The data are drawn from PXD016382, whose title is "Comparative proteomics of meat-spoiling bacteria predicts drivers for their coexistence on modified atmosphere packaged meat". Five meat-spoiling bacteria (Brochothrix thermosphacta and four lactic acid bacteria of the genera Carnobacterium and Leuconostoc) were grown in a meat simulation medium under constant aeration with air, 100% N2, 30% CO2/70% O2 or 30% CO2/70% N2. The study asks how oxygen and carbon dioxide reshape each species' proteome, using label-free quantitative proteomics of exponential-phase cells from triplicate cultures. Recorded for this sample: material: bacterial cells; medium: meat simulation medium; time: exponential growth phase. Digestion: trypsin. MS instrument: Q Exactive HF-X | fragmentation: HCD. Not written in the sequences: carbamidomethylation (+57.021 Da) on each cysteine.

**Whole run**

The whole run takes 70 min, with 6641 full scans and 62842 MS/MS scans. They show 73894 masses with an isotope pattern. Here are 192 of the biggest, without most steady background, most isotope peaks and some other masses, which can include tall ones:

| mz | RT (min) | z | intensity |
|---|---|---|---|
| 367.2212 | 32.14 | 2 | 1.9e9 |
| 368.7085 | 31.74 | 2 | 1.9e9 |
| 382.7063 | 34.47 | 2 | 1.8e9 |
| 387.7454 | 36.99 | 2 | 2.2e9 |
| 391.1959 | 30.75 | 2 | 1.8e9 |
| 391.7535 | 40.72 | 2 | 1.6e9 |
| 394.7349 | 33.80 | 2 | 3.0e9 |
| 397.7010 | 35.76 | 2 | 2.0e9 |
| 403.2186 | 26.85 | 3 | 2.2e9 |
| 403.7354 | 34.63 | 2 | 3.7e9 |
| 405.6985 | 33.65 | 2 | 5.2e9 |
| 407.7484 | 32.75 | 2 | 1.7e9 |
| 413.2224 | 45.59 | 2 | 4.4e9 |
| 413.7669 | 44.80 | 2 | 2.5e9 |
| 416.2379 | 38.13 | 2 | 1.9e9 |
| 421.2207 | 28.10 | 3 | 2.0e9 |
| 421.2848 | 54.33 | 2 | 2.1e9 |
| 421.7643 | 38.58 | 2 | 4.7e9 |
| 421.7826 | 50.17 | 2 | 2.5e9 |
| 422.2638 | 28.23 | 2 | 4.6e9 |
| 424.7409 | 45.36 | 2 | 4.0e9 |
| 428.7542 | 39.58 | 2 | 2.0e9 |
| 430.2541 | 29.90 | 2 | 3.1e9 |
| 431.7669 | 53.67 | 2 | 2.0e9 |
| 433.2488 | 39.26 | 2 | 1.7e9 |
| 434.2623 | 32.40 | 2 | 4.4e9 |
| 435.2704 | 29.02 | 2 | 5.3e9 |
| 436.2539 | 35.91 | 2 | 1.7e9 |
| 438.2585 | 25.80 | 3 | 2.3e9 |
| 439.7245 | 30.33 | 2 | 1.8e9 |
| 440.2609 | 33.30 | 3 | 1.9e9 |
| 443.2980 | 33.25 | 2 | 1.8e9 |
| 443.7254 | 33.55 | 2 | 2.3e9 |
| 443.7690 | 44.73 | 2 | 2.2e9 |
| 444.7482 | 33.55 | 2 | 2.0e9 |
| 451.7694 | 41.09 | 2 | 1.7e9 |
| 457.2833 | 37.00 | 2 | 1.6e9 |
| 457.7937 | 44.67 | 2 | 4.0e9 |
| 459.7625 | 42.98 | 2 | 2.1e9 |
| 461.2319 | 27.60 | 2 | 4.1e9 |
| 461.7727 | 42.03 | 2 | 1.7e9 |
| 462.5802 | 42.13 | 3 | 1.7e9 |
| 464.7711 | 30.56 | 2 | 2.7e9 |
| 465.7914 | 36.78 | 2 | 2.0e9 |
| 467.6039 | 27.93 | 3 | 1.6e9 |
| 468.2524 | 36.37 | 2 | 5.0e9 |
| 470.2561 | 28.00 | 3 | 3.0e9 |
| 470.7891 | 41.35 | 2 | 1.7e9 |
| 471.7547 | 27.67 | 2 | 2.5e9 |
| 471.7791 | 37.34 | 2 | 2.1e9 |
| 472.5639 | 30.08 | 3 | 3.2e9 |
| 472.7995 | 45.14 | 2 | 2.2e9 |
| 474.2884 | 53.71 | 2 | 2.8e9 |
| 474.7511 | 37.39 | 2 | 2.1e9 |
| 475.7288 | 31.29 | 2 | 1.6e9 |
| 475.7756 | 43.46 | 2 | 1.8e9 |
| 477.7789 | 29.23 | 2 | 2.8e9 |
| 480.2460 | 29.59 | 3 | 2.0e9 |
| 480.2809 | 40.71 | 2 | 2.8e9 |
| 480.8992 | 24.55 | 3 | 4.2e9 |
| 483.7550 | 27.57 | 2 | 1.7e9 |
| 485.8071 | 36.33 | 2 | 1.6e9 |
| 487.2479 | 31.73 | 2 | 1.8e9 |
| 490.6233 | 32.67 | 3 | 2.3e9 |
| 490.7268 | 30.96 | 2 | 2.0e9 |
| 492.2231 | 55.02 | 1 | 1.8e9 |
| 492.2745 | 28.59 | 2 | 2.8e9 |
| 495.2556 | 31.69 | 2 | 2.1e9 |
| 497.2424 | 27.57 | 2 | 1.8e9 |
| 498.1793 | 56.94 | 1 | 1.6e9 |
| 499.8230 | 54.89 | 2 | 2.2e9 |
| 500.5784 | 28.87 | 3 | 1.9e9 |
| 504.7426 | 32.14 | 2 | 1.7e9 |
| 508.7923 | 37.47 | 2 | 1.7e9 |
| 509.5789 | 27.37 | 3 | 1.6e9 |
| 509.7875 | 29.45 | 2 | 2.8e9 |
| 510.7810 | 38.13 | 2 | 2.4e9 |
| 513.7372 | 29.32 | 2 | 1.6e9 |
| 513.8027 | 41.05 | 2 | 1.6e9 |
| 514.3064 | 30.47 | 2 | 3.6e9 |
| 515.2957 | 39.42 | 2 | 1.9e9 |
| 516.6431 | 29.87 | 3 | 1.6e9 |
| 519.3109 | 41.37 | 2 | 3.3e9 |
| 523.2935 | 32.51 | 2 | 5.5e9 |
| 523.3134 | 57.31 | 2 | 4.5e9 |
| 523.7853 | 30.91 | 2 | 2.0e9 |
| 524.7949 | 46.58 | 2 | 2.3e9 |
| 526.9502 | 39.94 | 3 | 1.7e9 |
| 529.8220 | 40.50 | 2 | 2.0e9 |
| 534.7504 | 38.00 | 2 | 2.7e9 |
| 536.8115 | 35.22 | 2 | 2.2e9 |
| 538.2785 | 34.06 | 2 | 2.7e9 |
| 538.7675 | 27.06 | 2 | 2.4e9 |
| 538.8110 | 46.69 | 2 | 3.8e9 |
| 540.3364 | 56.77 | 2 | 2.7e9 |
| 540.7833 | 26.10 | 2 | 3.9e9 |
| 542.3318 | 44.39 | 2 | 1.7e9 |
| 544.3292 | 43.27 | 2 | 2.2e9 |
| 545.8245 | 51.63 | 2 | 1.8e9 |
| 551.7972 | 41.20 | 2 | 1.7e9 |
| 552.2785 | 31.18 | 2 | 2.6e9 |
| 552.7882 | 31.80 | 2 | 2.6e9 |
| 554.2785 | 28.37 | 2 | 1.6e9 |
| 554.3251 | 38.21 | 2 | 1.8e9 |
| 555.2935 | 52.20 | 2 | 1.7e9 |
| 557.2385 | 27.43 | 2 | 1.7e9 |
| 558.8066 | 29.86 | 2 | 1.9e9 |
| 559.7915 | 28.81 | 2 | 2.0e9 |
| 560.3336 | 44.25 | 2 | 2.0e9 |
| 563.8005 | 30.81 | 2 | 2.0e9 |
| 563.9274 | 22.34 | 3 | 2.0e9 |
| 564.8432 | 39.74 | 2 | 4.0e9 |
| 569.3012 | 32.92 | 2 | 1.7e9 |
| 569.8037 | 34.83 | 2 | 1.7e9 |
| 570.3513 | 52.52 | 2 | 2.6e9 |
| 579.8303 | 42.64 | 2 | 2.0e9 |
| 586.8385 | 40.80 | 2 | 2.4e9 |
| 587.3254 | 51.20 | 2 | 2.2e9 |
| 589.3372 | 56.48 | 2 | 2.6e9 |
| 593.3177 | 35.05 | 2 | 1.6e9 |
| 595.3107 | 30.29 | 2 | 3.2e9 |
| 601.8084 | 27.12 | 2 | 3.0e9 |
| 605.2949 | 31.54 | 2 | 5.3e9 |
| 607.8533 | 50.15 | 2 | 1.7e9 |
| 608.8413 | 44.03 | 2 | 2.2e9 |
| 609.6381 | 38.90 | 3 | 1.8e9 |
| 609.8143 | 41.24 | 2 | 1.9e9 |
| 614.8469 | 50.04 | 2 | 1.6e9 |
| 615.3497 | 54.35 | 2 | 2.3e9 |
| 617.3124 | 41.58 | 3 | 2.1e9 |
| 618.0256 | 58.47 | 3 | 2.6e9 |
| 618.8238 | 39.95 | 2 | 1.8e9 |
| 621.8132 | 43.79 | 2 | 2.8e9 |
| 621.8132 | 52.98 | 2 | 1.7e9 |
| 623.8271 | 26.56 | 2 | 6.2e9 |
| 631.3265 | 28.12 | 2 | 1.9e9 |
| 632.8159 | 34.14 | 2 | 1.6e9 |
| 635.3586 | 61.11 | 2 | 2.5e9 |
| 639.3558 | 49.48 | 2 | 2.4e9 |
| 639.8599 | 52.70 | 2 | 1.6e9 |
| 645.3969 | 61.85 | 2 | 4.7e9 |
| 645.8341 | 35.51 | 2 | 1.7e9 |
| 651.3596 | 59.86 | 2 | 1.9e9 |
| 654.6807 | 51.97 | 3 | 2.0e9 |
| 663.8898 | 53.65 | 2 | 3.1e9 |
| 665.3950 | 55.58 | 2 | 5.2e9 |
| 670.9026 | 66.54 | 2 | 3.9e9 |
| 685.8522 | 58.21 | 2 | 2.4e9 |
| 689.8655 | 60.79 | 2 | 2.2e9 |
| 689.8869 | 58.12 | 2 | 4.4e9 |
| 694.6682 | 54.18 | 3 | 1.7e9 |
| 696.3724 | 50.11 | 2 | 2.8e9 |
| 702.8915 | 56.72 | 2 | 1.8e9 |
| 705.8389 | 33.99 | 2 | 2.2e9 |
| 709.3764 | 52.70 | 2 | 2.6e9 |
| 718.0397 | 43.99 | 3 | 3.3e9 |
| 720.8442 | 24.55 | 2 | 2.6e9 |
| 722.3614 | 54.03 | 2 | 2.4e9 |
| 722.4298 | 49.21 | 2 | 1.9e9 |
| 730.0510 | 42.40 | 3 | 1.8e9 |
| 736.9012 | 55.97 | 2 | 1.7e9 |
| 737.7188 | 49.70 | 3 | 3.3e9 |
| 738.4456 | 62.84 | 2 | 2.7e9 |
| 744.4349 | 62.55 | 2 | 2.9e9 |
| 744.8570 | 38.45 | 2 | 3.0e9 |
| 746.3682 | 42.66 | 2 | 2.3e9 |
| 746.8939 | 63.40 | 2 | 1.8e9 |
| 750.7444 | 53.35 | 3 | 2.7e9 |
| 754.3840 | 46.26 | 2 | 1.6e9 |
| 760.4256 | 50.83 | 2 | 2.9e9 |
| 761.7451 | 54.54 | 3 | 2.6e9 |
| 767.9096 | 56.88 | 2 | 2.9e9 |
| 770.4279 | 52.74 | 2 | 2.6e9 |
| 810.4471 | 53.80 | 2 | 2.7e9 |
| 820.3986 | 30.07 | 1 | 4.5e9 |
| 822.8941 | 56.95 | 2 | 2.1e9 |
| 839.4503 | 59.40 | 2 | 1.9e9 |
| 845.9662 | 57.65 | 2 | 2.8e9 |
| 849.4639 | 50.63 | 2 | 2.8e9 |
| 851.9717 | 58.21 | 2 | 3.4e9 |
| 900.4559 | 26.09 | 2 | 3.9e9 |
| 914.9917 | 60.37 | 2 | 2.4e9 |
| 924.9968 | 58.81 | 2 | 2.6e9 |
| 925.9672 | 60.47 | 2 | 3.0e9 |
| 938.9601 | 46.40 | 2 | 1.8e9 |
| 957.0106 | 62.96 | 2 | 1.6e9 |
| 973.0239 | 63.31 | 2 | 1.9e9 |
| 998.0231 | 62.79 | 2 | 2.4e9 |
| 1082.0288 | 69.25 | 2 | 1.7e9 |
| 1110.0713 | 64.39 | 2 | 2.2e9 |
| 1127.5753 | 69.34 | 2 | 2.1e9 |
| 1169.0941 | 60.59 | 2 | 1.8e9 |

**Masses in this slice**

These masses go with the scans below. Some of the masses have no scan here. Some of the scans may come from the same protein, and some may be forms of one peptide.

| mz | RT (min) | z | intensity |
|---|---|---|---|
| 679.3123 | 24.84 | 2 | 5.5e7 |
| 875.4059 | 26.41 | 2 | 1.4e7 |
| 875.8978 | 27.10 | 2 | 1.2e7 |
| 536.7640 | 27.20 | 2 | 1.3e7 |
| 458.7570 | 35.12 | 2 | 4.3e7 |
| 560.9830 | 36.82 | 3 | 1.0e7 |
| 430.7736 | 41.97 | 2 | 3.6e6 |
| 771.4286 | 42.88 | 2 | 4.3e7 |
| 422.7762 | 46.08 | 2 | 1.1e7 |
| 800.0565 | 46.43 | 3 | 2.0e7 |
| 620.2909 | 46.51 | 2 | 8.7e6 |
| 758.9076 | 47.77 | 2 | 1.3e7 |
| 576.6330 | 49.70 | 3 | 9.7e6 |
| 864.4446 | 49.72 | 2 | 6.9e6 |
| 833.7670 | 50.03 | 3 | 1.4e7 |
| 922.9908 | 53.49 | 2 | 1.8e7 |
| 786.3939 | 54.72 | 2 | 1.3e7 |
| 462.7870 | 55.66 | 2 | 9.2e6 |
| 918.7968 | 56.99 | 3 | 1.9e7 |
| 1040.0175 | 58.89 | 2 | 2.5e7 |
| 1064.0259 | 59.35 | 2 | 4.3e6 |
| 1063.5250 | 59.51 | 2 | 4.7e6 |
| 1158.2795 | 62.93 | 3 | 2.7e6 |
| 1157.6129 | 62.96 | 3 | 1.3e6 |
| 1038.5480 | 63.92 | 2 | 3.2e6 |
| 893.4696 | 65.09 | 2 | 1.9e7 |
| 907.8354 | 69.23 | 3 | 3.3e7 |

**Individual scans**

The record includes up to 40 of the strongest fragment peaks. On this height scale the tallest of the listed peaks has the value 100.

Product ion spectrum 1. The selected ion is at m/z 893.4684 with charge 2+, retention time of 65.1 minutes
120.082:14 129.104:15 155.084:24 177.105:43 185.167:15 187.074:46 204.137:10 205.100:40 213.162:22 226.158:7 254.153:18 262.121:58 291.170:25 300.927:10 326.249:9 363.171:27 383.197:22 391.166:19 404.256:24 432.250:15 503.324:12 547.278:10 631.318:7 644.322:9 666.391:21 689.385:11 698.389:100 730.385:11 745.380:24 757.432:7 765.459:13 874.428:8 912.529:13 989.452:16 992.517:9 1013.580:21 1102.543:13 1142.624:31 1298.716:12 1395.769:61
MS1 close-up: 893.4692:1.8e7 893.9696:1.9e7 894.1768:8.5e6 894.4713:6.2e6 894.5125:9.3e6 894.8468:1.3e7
Proposed peptide: GFGEPGVETFVYVLSGK
Confidence: secure
Other candidates: none close
Fragment annotation:
120.082 → F immonium
129.104 → y1-H2O
155.084 → internal PG
177.105 → a2
185.167 → internal VL-CO
187.074 → internal GE
204.137 → y2
205.100 → b2
213.162 → internal VL
254.153 → internal PGV
262.121 → b3
291.170 → y3
363.171 → a4
383.197 → internal EPGV
391.166 → b4
404.256 → y4
503.324 → y5
631.318 → internal PGVETF
666.391 → y6
689.385 → y13-H2O(2+)
698.389 → y13(2+)
765.459 → y7
912.529 → y8
1013.580 → y9
1102.543 → b11-H2O
1142.624 → y10
1298.716 → y12
1395.769 → y13

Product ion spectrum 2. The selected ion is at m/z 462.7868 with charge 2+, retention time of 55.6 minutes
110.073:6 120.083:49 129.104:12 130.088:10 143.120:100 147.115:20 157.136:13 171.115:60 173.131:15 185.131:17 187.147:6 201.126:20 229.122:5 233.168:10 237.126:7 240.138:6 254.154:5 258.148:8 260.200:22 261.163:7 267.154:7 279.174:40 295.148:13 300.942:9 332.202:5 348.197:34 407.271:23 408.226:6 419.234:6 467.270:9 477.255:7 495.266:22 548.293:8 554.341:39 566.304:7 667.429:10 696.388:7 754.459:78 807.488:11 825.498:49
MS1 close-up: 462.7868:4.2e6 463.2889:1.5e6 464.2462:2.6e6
Proposed peptide: VASIFFIK
Confidence: secure
Other candidates: none close
Fragment annotation:
120.083 → F immonium
129.104 → y1-H2O
130.088 → y1-NH3
143.120 → a2
147.115 → y1
171.115 → b2
173.131 → internal SI-CO
201.126 → internal SI
233.168 → internal IF-CO
240.138 → b3-H2O
258.148 → b3
260.200 → y2
261.163 → internal IF
267.154 → internal FF-CO
295.148 → internal FF
348.197 → internal SIF
407.271 → y3
419.234 → internal ASIF
495.266 → internal SIFF
554.341 → y4
667.429 → y5
754.459 → y6
807.488 → y7-H2O
825.498 → y7

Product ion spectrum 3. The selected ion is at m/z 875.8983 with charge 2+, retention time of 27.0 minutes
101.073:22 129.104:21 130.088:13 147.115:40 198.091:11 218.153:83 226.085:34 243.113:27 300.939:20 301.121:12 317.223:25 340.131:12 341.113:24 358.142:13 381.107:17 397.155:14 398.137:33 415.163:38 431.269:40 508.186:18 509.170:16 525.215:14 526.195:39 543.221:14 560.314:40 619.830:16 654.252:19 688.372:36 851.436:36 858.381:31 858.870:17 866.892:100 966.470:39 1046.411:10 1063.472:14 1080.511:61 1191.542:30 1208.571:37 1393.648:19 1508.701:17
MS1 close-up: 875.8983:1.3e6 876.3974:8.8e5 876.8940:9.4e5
Proposed peptide: QNN[Deamidated]GQQNDYQENVAK
Confidence: secure
Other candidates: none close
Fragment annotation:
101.073 → a1
129.104 → y1-H2O
130.088 → y1-NH3
147.115 → y1
218.153 → y2
226.085 → b2-NH3
243.113 → b2
301.121 → internal N[Deamidated]GQ
317.223 → y3
340.131 → b3-H2O
341.113 → b3-NH3
358.142 → b3
397.155 → b4-H2O
398.137 → b4-NH3
415.163 → b4
431.269 → y4
525.215 → b5-H2O
526.195 → b5-NH3
543.221 → b5
560.314 → y5
654.252 → b6-NH3
688.372 → y6
851.436 → y7
866.892 → p-H2O(2+)
966.470 → y8
1080.511 → y9
1191.542 → y10-NH3
1208.571 → y10
1393.648 → y12

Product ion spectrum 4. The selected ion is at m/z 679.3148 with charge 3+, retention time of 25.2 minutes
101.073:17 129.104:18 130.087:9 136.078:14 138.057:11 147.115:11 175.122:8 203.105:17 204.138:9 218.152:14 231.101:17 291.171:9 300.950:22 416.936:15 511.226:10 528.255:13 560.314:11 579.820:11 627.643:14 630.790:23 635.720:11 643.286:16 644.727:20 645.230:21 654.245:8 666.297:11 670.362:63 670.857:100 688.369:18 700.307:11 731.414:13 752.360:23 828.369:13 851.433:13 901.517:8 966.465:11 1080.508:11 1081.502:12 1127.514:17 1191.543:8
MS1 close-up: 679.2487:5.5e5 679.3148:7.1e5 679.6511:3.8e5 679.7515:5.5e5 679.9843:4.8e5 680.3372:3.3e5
Compared with scan 3, this peptide measures about 285.14 Da heavier. Recurring here: that scan's y1, y2, y5, y6, y7, y8 and y9. Moved by the same mass: scan 3's b2 to 528.255 (b4 here), b3 to 643.286 (b5 here), b4 to 700.307 (b6 here), b5 to 828.369 (b7 here).
Proposed peptide: ERQNN[Deamidated]GQQNDYQENVAK
Confidence: probable
Other candidates: ERQN[Deamidated]NGQQNDYQENVAK [outside chance]
Positional isomers that this scan does not fully resolve.
Fragment annotation under the best match:
101.073 → Q immonium
129.104 → y1-H2O
130.087 → y1-NH3
136.078 → Y immonium
147.115 → y1
218.152 → y2
511.226 → b4-NH3
528.255 → b4
560.314 → y5
643.286 → b5
670.362 → y6-H2O
688.369 → y6
700.307 → b6
828.369 → b7
851.433 → y7
966.465 → y8
1080.508 → y9
1081.502 → y9 M+1
1191.543 → y10-NH3

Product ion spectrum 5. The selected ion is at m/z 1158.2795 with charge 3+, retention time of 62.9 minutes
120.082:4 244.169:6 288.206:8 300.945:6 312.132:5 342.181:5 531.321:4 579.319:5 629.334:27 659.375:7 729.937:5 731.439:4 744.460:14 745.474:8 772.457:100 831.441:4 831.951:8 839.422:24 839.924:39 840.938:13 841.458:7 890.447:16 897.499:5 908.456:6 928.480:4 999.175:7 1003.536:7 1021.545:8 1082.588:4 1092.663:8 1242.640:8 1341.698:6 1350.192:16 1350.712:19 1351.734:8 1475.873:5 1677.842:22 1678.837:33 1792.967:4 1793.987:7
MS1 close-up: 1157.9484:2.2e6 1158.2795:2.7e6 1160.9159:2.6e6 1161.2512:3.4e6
Proposed peptide: RGNFALIPPDGLVN[Deamidated]NTIPGFENCELSILSSPK selected as M+2
Confidence: outside chance
Other candidates: RGNFALIPPDGLVNN[Deamidated]TIPGFENCELSILSSPK selected as M+2 [outside chance]
Fragment annotation under the best match:
120.082 → F immonium
244.169 → y2
531.321 → y5
579.319 → internal PPDGLV
659.375 → b6
731.439 → y7
744.460 → a7
772.457 → b7
831.951 → b16-H2O(2+)
839.422 → y15(2+)
839.924 → y15(2+) M+1
897.499 → b17(2+)
1350.192 → y25(2+)
1677.842 → y15
1678.837 → y15 M+1
1793.987 → b17

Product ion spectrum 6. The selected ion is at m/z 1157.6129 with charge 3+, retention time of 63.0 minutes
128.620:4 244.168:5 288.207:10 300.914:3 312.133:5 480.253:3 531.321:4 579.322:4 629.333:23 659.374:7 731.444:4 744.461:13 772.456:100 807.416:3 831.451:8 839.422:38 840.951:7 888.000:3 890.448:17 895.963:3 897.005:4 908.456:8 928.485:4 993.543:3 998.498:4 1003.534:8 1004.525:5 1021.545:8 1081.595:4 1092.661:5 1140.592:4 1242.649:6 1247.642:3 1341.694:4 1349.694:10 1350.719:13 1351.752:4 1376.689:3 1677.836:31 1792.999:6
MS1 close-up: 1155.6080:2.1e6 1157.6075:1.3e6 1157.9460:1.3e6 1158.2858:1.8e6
Proposed peptide: RGNFALIPPDGLVNNTIPGFENCELSILSSPK selected as M+1
Confidence: probable
Other candidates: none close
Fragment annotation:
244.168 → y2
480.253 → internal PPDGL
531.321 → y5
579.322 → internal PPDGLV
659.374 → b6
731.444 → y7
744.461 → a7
772.456 → b7
831.451 → b16-H2O(2+)
839.422 → y15(2+)
888.000 → b17-H2O(2+)
895.963 → y16(2+)
897.005 → b17(2+)
1081.595 → b10
1247.642 → y11
1349.694 → y25(2+)
1376.689 → y12
1677.836 → y15
1792.999 → b17

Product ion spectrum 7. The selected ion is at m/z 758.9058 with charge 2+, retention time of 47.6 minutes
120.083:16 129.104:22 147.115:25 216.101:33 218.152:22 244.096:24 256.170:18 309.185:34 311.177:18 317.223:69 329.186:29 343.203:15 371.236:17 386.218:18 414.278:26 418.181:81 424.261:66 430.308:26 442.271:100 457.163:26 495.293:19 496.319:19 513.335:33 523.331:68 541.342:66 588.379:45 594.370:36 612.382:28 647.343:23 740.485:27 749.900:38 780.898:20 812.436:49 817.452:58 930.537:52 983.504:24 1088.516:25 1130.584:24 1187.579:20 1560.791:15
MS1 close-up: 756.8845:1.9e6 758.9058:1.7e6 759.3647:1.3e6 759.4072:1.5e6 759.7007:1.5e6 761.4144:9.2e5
Proposed peptide: QSEEILGLSANEVK
Confidence: probable
Other candidates: none close
Fragment annotation:
129.104 → y1-H2O
147.115 → y1
216.101 → b2
457.163 → b4-NH3
647.343 → y6
749.900 → p-H2O(2+)
817.452 → y8
930.537 → y9
Likely interfering peptide: VGVMFGNPEVTPGGR (2+), giving b3 256.170, y4 386.218, y8 812.436, y10 983.504

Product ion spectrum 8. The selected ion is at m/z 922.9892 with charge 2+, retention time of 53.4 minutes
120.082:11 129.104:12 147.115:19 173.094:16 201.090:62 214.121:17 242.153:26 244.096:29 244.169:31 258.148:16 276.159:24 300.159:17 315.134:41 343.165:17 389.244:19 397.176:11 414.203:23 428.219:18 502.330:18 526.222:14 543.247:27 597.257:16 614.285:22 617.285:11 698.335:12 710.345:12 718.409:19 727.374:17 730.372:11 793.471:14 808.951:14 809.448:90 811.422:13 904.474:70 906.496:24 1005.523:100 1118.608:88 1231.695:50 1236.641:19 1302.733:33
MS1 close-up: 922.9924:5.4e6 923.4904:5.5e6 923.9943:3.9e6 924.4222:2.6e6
Proposed peptide: AEVNEALLTGESELIEK
Confidence: secure
Other candidates: none close
Fragment annotation:
129.104 → y1-H2O
147.115 → y1
173.094 → a2
201.090 → b2
214.121 → internal VN
244.096 → internal NE
258.148 → y2-H2O
276.159 → y2
300.159 → b3
315.134 → internal NEA
343.165 → internal EVN
389.244 → y3
397.176 → b4-NH3
414.203 → b4
428.219 → internal NEAL
502.330 → y4
526.222 → b5-NH3
543.247 → b5
597.257 → b6-NH3
614.285 → b6
710.345 → b7-NH3
718.409 → y6
727.374 → b7
904.474 → y8
1005.523 → y9
1118.608 → y10
1231.695 → y11
1302.733 → y12

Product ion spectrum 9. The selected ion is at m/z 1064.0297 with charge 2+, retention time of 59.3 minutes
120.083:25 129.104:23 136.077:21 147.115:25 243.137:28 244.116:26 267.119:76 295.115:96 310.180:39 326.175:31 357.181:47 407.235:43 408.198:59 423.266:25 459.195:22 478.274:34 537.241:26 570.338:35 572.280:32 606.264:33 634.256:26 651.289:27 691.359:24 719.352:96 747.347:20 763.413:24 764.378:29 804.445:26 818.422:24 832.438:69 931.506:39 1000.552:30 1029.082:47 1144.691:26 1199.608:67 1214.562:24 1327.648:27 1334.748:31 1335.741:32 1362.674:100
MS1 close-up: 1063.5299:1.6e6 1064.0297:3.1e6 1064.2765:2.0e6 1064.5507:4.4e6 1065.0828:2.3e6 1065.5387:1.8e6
Proposed peptide: MYLENIYGENSELFLYK selected as M+1
Confidence: secure
Other candidates: none close
Fragment annotation:
120.083 → F immonium
129.104 → y1-H2O
136.077 → Y immonium
147.115 → y1
243.137 → internal LE
267.119 → a2
295.115 → b2
310.180 → y2
357.181 → internal LEN
408.198 → b3
423.266 → y3
537.241 → b4
570.338 → y4
634.256 → b5-NH3
651.289 → b5
747.347 → b6-NH3
764.378 → b6
1199.608 → y10
1362.674 → y11

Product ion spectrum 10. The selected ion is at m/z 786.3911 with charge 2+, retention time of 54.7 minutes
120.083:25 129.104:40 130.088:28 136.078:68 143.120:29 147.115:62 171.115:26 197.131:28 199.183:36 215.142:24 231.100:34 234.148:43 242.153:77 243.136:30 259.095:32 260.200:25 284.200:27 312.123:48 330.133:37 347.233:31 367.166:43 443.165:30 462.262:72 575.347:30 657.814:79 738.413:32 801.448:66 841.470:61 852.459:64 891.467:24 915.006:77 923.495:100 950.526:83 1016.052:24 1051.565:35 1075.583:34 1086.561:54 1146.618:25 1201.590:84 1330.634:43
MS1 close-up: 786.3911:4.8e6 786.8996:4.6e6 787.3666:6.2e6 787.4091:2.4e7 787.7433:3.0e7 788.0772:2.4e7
Proposed peptide: AGLEDYANYIDLSK
Confidence: secure
Other candidates: none close
Fragment annotation:
129.104 → y1-H2O
130.088 → y1-NH3
136.078 → Y immonium
143.120 → internal GL-CO
147.115 → y1
171.115 → internal GL
215.142 → internal LE-CO
234.148 → y2
242.153 → b3
243.136 → internal LE
347.233 → y3
462.262 → y4
575.347 → y5
738.413 → y6
852.459 → y7
923.495 → y8
1086.561 → y9
1201.590 → y10
1330.634 → y11

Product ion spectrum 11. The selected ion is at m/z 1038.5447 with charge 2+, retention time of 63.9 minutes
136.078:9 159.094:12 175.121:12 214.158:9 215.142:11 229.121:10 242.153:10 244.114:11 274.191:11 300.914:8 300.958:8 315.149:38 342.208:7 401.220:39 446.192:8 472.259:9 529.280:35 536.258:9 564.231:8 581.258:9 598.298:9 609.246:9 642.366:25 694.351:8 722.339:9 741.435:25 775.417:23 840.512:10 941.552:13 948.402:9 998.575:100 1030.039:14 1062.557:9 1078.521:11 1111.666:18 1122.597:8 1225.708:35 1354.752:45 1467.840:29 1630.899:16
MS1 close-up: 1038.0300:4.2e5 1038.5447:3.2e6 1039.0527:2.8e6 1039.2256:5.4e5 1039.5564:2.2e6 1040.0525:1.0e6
Proposed peptide: WGAMYLENIGTVVLGAPER
Confidence: secure
Other candidates: none close
Fragment annotation:
136.078 → Y immonium
159.094 → W immonium
175.121 → y1
242.153 → internal LGA
244.114 → b2
315.149 → b3
401.220 → y3
446.192 → b4
472.259 → y4
529.280 → y5
642.366 → y6
694.351 → a6
722.339 → b6
741.435 → y7
840.512 → y8
941.552 → y9
948.402 → b8-NH3
998.575 → y10
1030.039 → p-NH3(2+)
1078.521 → b9
1111.666 → y11
1225.708 → y12
1354.752 → y13
1467.840 → y14
1630.899 → y15

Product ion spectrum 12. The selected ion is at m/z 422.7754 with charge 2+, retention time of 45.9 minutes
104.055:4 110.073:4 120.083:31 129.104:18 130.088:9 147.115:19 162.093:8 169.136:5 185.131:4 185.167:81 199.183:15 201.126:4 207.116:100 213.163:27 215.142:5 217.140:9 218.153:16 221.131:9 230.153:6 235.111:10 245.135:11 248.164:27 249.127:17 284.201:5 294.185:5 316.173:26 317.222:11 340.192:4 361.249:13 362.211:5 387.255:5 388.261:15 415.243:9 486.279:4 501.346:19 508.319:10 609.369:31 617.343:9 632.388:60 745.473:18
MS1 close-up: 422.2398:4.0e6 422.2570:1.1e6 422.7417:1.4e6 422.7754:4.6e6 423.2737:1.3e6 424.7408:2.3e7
Proposed peptide: VLMLAVAK
Confidence: secure
Other candidates: none close
Fragment annotation:
104.055 → M immonium
129.104 → y1-H2O
130.088 → y1-NH3
147.115 → y1
185.131 → internal LA
185.167 → a2
201.126 → y2-NH3
213.163 → b2
217.140 → internal LM-CO
218.153 → y2
245.135 → internal LM
284.201 → internal LAV
316.173 → internal MLA
317.222 → y3
388.261 → y4
415.243 → internal MLAV
501.346 → y5
632.388 → y6
745.473 → y7

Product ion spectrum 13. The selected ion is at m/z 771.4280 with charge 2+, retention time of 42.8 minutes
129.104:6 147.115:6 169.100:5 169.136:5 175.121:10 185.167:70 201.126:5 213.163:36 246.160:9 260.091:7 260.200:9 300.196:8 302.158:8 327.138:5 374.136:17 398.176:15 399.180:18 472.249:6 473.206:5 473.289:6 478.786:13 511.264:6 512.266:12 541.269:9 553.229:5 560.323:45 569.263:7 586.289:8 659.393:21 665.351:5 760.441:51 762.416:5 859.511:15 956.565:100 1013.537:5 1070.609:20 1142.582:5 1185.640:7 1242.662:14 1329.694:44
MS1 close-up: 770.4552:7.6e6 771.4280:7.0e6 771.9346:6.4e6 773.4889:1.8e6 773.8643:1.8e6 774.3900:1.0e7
Proposed peptide: VISGDNPVTVSNIAR
Confidence: secure
Other candidates: none close
Fragment annotation:
175.121 → y1
185.167 → a2
201.126 → internal IS
213.163 → b2
246.160 → y2
260.091 → internal SGD
300.196 → b3
374.136 → internal SGDN
472.249 → b5
473.289 → y4
478.786 → y9(2+)
560.323 → y5
569.263 → b6-NH3
586.289 → b6
659.393 → y6
665.351 → y13(2+)
760.441 → y7
762.416 → p-H2O(2+)
859.511 → y8
956.565 → y9
1070.609 → y10
1185.640 → y11
1242.662 → y12
1329.694 → y13

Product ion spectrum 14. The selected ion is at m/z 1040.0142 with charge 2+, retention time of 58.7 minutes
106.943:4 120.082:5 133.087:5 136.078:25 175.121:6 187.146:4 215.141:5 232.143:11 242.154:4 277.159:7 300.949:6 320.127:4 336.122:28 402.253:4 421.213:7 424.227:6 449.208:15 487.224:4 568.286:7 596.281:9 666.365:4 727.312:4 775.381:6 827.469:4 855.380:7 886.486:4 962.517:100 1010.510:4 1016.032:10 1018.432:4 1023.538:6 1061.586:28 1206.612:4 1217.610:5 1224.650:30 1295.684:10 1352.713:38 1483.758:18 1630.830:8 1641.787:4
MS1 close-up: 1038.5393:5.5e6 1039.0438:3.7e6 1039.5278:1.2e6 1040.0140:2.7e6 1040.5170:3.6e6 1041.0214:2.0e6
Proposed peptide: GDYLFMGAYVPQATYAVGR
Confidence: secure
Other candidates: none close
Fragment annotation:
120.082 → F immonium
136.078 → Y immonium
175.121 → y1
232.143 → y2
277.159 → internal YL
336.122 → b3
402.253 → y4
421.213 → a4
424.227 → internal YLF
449.208 → b4
568.286 → a5
596.281 → b5
666.365 → y6
727.312 → b6
855.380 → b8
962.517 → y9
1061.586 → y10
1224.650 → y11
1295.684 → y12
1352.713 → y13
1483.758 → y14
1630.830 → y15

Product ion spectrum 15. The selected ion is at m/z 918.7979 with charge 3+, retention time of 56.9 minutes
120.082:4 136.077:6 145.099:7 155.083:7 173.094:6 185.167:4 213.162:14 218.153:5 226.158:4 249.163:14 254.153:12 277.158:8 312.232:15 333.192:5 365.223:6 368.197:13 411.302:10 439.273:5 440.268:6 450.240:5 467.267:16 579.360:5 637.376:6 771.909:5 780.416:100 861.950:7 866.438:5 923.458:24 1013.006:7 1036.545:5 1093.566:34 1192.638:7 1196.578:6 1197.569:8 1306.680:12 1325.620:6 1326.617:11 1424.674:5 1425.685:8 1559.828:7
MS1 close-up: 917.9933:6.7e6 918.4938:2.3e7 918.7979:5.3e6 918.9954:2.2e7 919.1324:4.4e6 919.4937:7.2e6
Proposed peptide: TASDELLSGSFLSSGQCYAQVIHVGK
Confidence: uncertain
Other candidates: none close
Fragment annotation:
120.082 → F immonium
136.077 → Y immonium
145.099 → a2
155.083 → b2-H2O
173.094 → b2
440.268 → y4
1013.006 → y19(2+)

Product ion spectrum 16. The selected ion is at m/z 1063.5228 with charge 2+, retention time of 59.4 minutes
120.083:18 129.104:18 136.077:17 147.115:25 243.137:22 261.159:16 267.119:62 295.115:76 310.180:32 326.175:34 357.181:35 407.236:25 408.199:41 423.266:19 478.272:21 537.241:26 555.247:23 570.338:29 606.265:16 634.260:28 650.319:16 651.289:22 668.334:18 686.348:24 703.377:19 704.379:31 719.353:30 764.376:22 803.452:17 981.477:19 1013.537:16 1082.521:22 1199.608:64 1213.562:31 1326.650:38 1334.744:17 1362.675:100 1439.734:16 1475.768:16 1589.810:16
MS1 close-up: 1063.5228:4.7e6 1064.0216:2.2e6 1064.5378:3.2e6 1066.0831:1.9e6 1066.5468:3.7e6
Proposed peptide: MYLENIYGENSELFLYK
Confidence: secure
Other candidates: none close
Fragment annotation:
120.083 → F immonium
129.104 → y1-H2O
136.077 → Y immonium
147.115 → y1
243.137 → internal LE
267.119 → a2
295.115 → b2
310.180 → y2
408.199 → b3
423.266 → y3
537.241 → b4
570.338 → y4
634.260 → b5-NH3
651.289 → b5
764.376 → b6
1013.537 → y8
1199.608 → y10
1362.675 → y11
1475.768 → y12
1589.810 → y13
Likely interfering peptide: EGIGDTLIIMTGNSTFAEQK (2+), giving b4 357.181, b7 686.348, y9 981.477, y10 1082.521, y11 1213.562, y12 1326.650, y13 1439.734

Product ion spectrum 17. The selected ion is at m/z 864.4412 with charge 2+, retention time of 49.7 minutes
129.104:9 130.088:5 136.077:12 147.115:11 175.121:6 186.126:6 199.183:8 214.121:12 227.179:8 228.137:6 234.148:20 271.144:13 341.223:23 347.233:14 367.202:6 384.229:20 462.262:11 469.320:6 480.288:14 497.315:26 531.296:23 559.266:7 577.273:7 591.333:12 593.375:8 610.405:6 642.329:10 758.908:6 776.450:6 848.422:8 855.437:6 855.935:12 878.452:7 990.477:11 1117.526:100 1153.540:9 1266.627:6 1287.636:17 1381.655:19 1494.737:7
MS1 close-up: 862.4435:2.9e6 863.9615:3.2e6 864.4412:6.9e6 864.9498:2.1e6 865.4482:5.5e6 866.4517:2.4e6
Relative to scan 10, the neutral mass is about 156.10 Da heavier. Recurring here: scan 10's y1, y2, y3 and y4.
Proposed peptide: RAGLEDYANYIDLSK
Confidence: probable
Other candidates: none close
Fragment annotation:
129.104 → y1-H2O
130.088 → y1-NH3
136.077 → Y immonium
147.115 → y1
234.148 → y2
347.233 → y3
462.262 → y4
577.273 → b10(2+)
642.329 → b6
855.437 → p-H2O(2+)
855.935 → p-NH3(2+)
990.477 → b9
1153.540 → b10
1266.627 → b11
1381.655 → b12
1494.737 → b13

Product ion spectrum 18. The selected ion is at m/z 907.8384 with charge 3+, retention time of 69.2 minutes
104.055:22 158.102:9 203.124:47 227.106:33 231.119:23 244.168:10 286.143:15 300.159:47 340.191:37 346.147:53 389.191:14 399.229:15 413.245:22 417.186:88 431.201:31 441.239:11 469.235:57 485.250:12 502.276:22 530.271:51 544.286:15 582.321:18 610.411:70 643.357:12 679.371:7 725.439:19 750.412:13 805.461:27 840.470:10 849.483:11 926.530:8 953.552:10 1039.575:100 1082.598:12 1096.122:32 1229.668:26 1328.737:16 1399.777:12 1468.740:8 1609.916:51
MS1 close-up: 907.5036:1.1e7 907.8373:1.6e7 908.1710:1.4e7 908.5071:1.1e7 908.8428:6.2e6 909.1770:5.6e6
Proposed peptide: MVDAILPELEPLAVFEIDDPIRPK selected as M+1
Confidence: secure
Other candidates: none close
Fragment annotation:
104.055 → M immonium
203.124 → a2
227.106 → internal PE
231.119 → b2
244.168 → y2
286.143 → internal VDA
300.159 → internal DAI
340.191 → internal LPE
346.147 → b3
389.191 → a4
399.229 → internal VDAI
413.245 → internal DAIL
417.186 → b4
469.235 → internal PELE
502.276 → a5
530.271 → b5
610.411 → y5
643.357 → b6
679.371 → internal PELEPL
725.439 → y6
805.461 → y14(2+)
840.470 → y7
926.530 → y16(2+)
953.552 → y8
1039.575 → y18(2+)
1082.598 → y9
1096.122 → y19(2+)
1229.668 → y10
1328.737 → y11
1399.777 → y12
1609.916 → y14

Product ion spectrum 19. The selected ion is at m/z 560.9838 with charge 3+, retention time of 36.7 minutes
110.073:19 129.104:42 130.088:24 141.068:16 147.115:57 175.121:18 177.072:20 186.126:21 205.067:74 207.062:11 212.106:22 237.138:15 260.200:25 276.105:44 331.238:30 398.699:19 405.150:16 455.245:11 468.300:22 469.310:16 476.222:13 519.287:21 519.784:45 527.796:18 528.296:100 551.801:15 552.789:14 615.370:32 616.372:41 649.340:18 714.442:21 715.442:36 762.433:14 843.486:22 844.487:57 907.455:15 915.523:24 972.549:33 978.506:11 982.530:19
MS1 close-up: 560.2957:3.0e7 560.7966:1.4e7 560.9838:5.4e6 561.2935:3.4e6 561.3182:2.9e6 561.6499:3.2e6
Proposed peptide: VHKPLQSELMNSVAK
Confidence: favoured
Other candidates: none close
Fragment annotation:
110.073 → H immonium
130.088 → y1-NH3
147.115 → y1
237.138 → b2
649.340 → y6
978.506 → y9

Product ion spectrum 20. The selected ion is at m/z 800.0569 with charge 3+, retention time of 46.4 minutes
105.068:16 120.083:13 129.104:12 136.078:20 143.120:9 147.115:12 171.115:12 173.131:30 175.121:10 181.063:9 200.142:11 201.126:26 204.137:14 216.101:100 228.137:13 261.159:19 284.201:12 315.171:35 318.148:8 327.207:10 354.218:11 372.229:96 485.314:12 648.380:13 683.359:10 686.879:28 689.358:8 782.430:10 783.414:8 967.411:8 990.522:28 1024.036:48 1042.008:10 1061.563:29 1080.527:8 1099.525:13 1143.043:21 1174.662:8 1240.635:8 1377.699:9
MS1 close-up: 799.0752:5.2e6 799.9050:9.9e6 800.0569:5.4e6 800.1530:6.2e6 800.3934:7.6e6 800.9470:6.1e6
Proposed peptide: ISDGENEYIHTDGGYVYLPAGK
Confidence: probable
Other candidates: none close
Fragment annotation:
129.104 → y1-H2O
136.078 → Y immonium
147.115 → y1
173.131 → a2
201.126 → b2
204.137 → y2
354.218 → y4-H2O
372.229 → y4
485.314 → y5
648.380 → y6
689.358 → y13(2+)
1042.008 → y19(2+)
1099.525 → y20(2+)
1143.043 → y21(2+)
1240.635 → y12
1377.699 → y13

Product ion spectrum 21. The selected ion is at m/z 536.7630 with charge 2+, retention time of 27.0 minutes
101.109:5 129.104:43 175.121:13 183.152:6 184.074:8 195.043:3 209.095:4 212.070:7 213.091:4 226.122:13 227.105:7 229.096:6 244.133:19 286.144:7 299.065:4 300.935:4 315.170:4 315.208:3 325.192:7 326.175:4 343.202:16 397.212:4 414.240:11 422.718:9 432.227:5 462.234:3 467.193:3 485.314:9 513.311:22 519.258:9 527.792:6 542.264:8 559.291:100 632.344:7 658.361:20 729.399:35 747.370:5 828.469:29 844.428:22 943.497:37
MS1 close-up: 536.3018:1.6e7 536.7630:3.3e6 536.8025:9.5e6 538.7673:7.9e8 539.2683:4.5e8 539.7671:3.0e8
Proposed peptide: NNPDLSGAER
Confidence: secure
Other candidates: none close
Fragment annotation:
175.121 → y1
212.070 → b2-NH3
229.096 → b2
422.718 → y8(2+)
432.227 → y4
519.258 → y5
632.344 → y6
747.370 → y7
844.428 → y8
Likely interfering peptide: KDVAVPGTER (2+), giving b2 244.133, b3 343.202, b4 414.240, y4 462.234, b5 513.311, y5 559.291, y6 658.361, y7 729.399, y8 828.469, y9 943.497

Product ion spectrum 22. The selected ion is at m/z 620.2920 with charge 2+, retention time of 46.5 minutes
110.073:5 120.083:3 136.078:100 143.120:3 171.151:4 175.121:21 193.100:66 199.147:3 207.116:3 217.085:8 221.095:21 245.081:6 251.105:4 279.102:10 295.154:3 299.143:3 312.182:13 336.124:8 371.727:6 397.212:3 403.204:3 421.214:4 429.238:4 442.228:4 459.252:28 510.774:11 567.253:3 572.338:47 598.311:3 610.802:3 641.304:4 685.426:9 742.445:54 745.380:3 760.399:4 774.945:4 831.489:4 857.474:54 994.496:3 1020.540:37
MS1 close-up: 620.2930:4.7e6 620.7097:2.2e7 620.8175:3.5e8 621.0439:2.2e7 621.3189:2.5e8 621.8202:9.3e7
Proposed peptide: no reliable match

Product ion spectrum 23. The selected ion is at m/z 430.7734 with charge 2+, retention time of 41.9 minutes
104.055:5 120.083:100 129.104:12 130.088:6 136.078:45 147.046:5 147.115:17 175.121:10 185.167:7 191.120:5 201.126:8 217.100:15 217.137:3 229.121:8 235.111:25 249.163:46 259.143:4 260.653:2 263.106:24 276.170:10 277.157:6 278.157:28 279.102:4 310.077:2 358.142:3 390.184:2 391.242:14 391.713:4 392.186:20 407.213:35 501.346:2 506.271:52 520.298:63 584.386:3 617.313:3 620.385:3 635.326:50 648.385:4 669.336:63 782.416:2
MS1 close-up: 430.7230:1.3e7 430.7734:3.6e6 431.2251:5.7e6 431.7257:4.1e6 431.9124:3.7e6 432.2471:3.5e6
Against scan 12, this peptide measures about 16.00 Da heavier. Shared peaks include scan 12's y1 and y5. Moved by the same mass: scan 12's y6 to 648.385.
Proposed peptide: VLM[Oxidation]LAVAK
Confidence: probable
Other candidates: none close
Fragment annotation:
104.055 → M immonium
130.088 → y1-NH3
147.115 → y1
185.167 → a2
201.126 → y2-NH3
501.346 → y5
648.385 → y6

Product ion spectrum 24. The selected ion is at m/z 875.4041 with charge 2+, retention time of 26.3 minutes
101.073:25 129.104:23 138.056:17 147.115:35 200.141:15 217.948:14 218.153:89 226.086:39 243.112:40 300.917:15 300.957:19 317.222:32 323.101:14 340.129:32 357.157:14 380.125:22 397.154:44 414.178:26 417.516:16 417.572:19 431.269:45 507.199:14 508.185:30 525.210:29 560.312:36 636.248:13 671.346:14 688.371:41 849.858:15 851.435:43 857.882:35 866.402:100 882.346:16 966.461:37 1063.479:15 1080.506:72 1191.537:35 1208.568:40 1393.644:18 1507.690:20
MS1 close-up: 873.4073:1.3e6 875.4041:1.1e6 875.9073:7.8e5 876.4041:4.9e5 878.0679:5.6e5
Compared with scan 3, the neutral mass is about 0.99 Da lighter. Recurring here: scan 3's y4, y5, y6, y7, y8, y9, y10 and y12. Shifted by that mass: that scan's b3 to 357.157, b4 to 414.178.
Proposed peptide: QNNGQQNDYQENVAK
Confidence: secure
Other candidates: none close
Fragment annotation:
101.073 → a1
129.104 → y1-H2O
147.115 → y1
200.141 → y2-H2O
218.153 → y2
226.086 → b2-NH3
243.112 → b2
317.222 → y3
340.129 → b3-NH3
357.157 → b3
397.154 → b4-NH3
414.178 → b4
431.269 → y4
525.210 → b5-NH3
560.312 → y5
671.346 → y6-NH3
688.371 → y6
851.435 → y7
866.402 → p-H2O(2+)
882.346 → b8-NH3
966.461 → y8
1063.479 → y9-NH3
1080.506 → y9
1191.537 → y10-NH3
1208.568 → y10
1393.644 → y12
1507.690 → y13

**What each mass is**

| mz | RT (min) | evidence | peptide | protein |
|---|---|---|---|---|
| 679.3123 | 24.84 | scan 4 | ERQNN[Deamidated]GQQNDYQENVAK (site uncertain) | Cation-translocating P-type ATPase (A0AAW9JVL0) |
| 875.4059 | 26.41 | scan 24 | QNNGQQNDYQENVAK | Cation-translocating P-type ATPase (A0AAW9JVL0) |
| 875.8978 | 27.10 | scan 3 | QNN[Deamidated]GQQNDYQENVAK | Cation-translocating P-type ATPase (A0AAW9JVL0) |
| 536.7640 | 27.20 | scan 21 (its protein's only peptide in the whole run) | NNPDLSGAER | essB (rests on one peptide) |
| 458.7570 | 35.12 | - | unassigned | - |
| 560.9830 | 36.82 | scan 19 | VHKPLQSELMNSVAK (uncertain) | Cation-translocating P-type ATPase (A0AAW9JVL0), if the peptide is right |
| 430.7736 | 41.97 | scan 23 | VLM[Oxidation]LAVAK | Cation-translocating P-type ATPase (A0AAW9JVL0) |
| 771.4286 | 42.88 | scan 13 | VISGDNPVTVSNIAR | Cation-translocating P-type ATPase (A0AAW9JVL0) |
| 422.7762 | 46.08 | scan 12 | VLMLAVAK | Cation-translocating P-type ATPase (A0AAW9JVL0) |
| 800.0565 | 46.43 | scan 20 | ISDGENEYIHTDGGYVYLPAGK | allE |
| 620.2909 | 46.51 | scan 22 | unassigned | - |
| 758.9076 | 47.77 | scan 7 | QSEEILGLSANEVK | Cation-translocating P-type ATPase (A0AAW9JVL0) |
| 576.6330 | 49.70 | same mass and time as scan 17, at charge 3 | RAGLEDYANYIDLSK | Cation-translocating P-type ATPase (A0AAW9JVL0) |
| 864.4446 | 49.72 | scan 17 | RAGLEDYANYIDLSK | Cation-translocating P-type ATPase (A0AAW9JVL0) |
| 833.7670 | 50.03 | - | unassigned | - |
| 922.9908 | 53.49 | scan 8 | AEVNEALLTGESELIEK | Cation-translocating P-type ATPase (A0AAW9JVL0) |
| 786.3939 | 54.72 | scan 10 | AGLEDYANYIDLSK | Cation-translocating P-type ATPase (A0AAW9JVL0) |
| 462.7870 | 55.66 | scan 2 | VASIFFIK | Cation-translocating P-type ATPase (A0AAW9JVL0) |
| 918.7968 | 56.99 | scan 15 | TASDELLSGSFLSSGQCYAQVIHVGK (uncertain) | Cation-translocating P-type ATPase (A0AAW9JVL0), if the peptide is right |
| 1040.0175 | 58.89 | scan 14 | GDYLFMGAYVPQATYAVGR | allE |
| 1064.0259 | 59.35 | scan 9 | MYLENIYGENSELFLYK selected as M+1 | allE |
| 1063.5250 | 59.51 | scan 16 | MYLENIYGENSELFLYK | allE |
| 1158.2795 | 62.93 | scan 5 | RGNFALIPPDGLVN[Deamidated]NTIPGFENCELSILSSPK selected as M+2 (only a guess) | allE, if the peptide is right |
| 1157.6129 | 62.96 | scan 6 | RGNFALIPPDGLVNNTIPGFENCELSILSSPK selected as M+1 | allE |
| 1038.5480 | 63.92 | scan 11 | WGAMYLENIGTVVLGAPER | Cation-translocating P-type ATPase (A0AAW9JVL0) |
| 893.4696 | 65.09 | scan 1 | GFGEPGVETFVYVLSGK | allE |
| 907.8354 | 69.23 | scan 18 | MVDAILPELEPLAVFEIDDPIRPK selected as M+1 | Cation-translocating P-type ATPase (A0AAW9JVL0) |

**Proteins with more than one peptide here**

- Scans 1, 6, 9, 14, 16 and 20: 5 peptides of (S)-ureidoglycine aminohydrolase (allE, A0AAW9JZ89). These scans cover residues 23-54, 75-91, 94-115, 117-133 and 225-243 of its 261 residues. Scan 5 may belong here too.
- Scans 2, 3, 4, 7, 8, 10, 11, 12, 13, 17, 18, 23 and 24: 11 peptides of Cation-translocating P-type ATPase (RAK27_03330, A0AAW9JVL0). These scans cover residues 3-33, 143-159, 370-388, 409-416, 420-443, 460-489 and 590-597 of its 775 residues. Scans 15 and 19 may belong here too.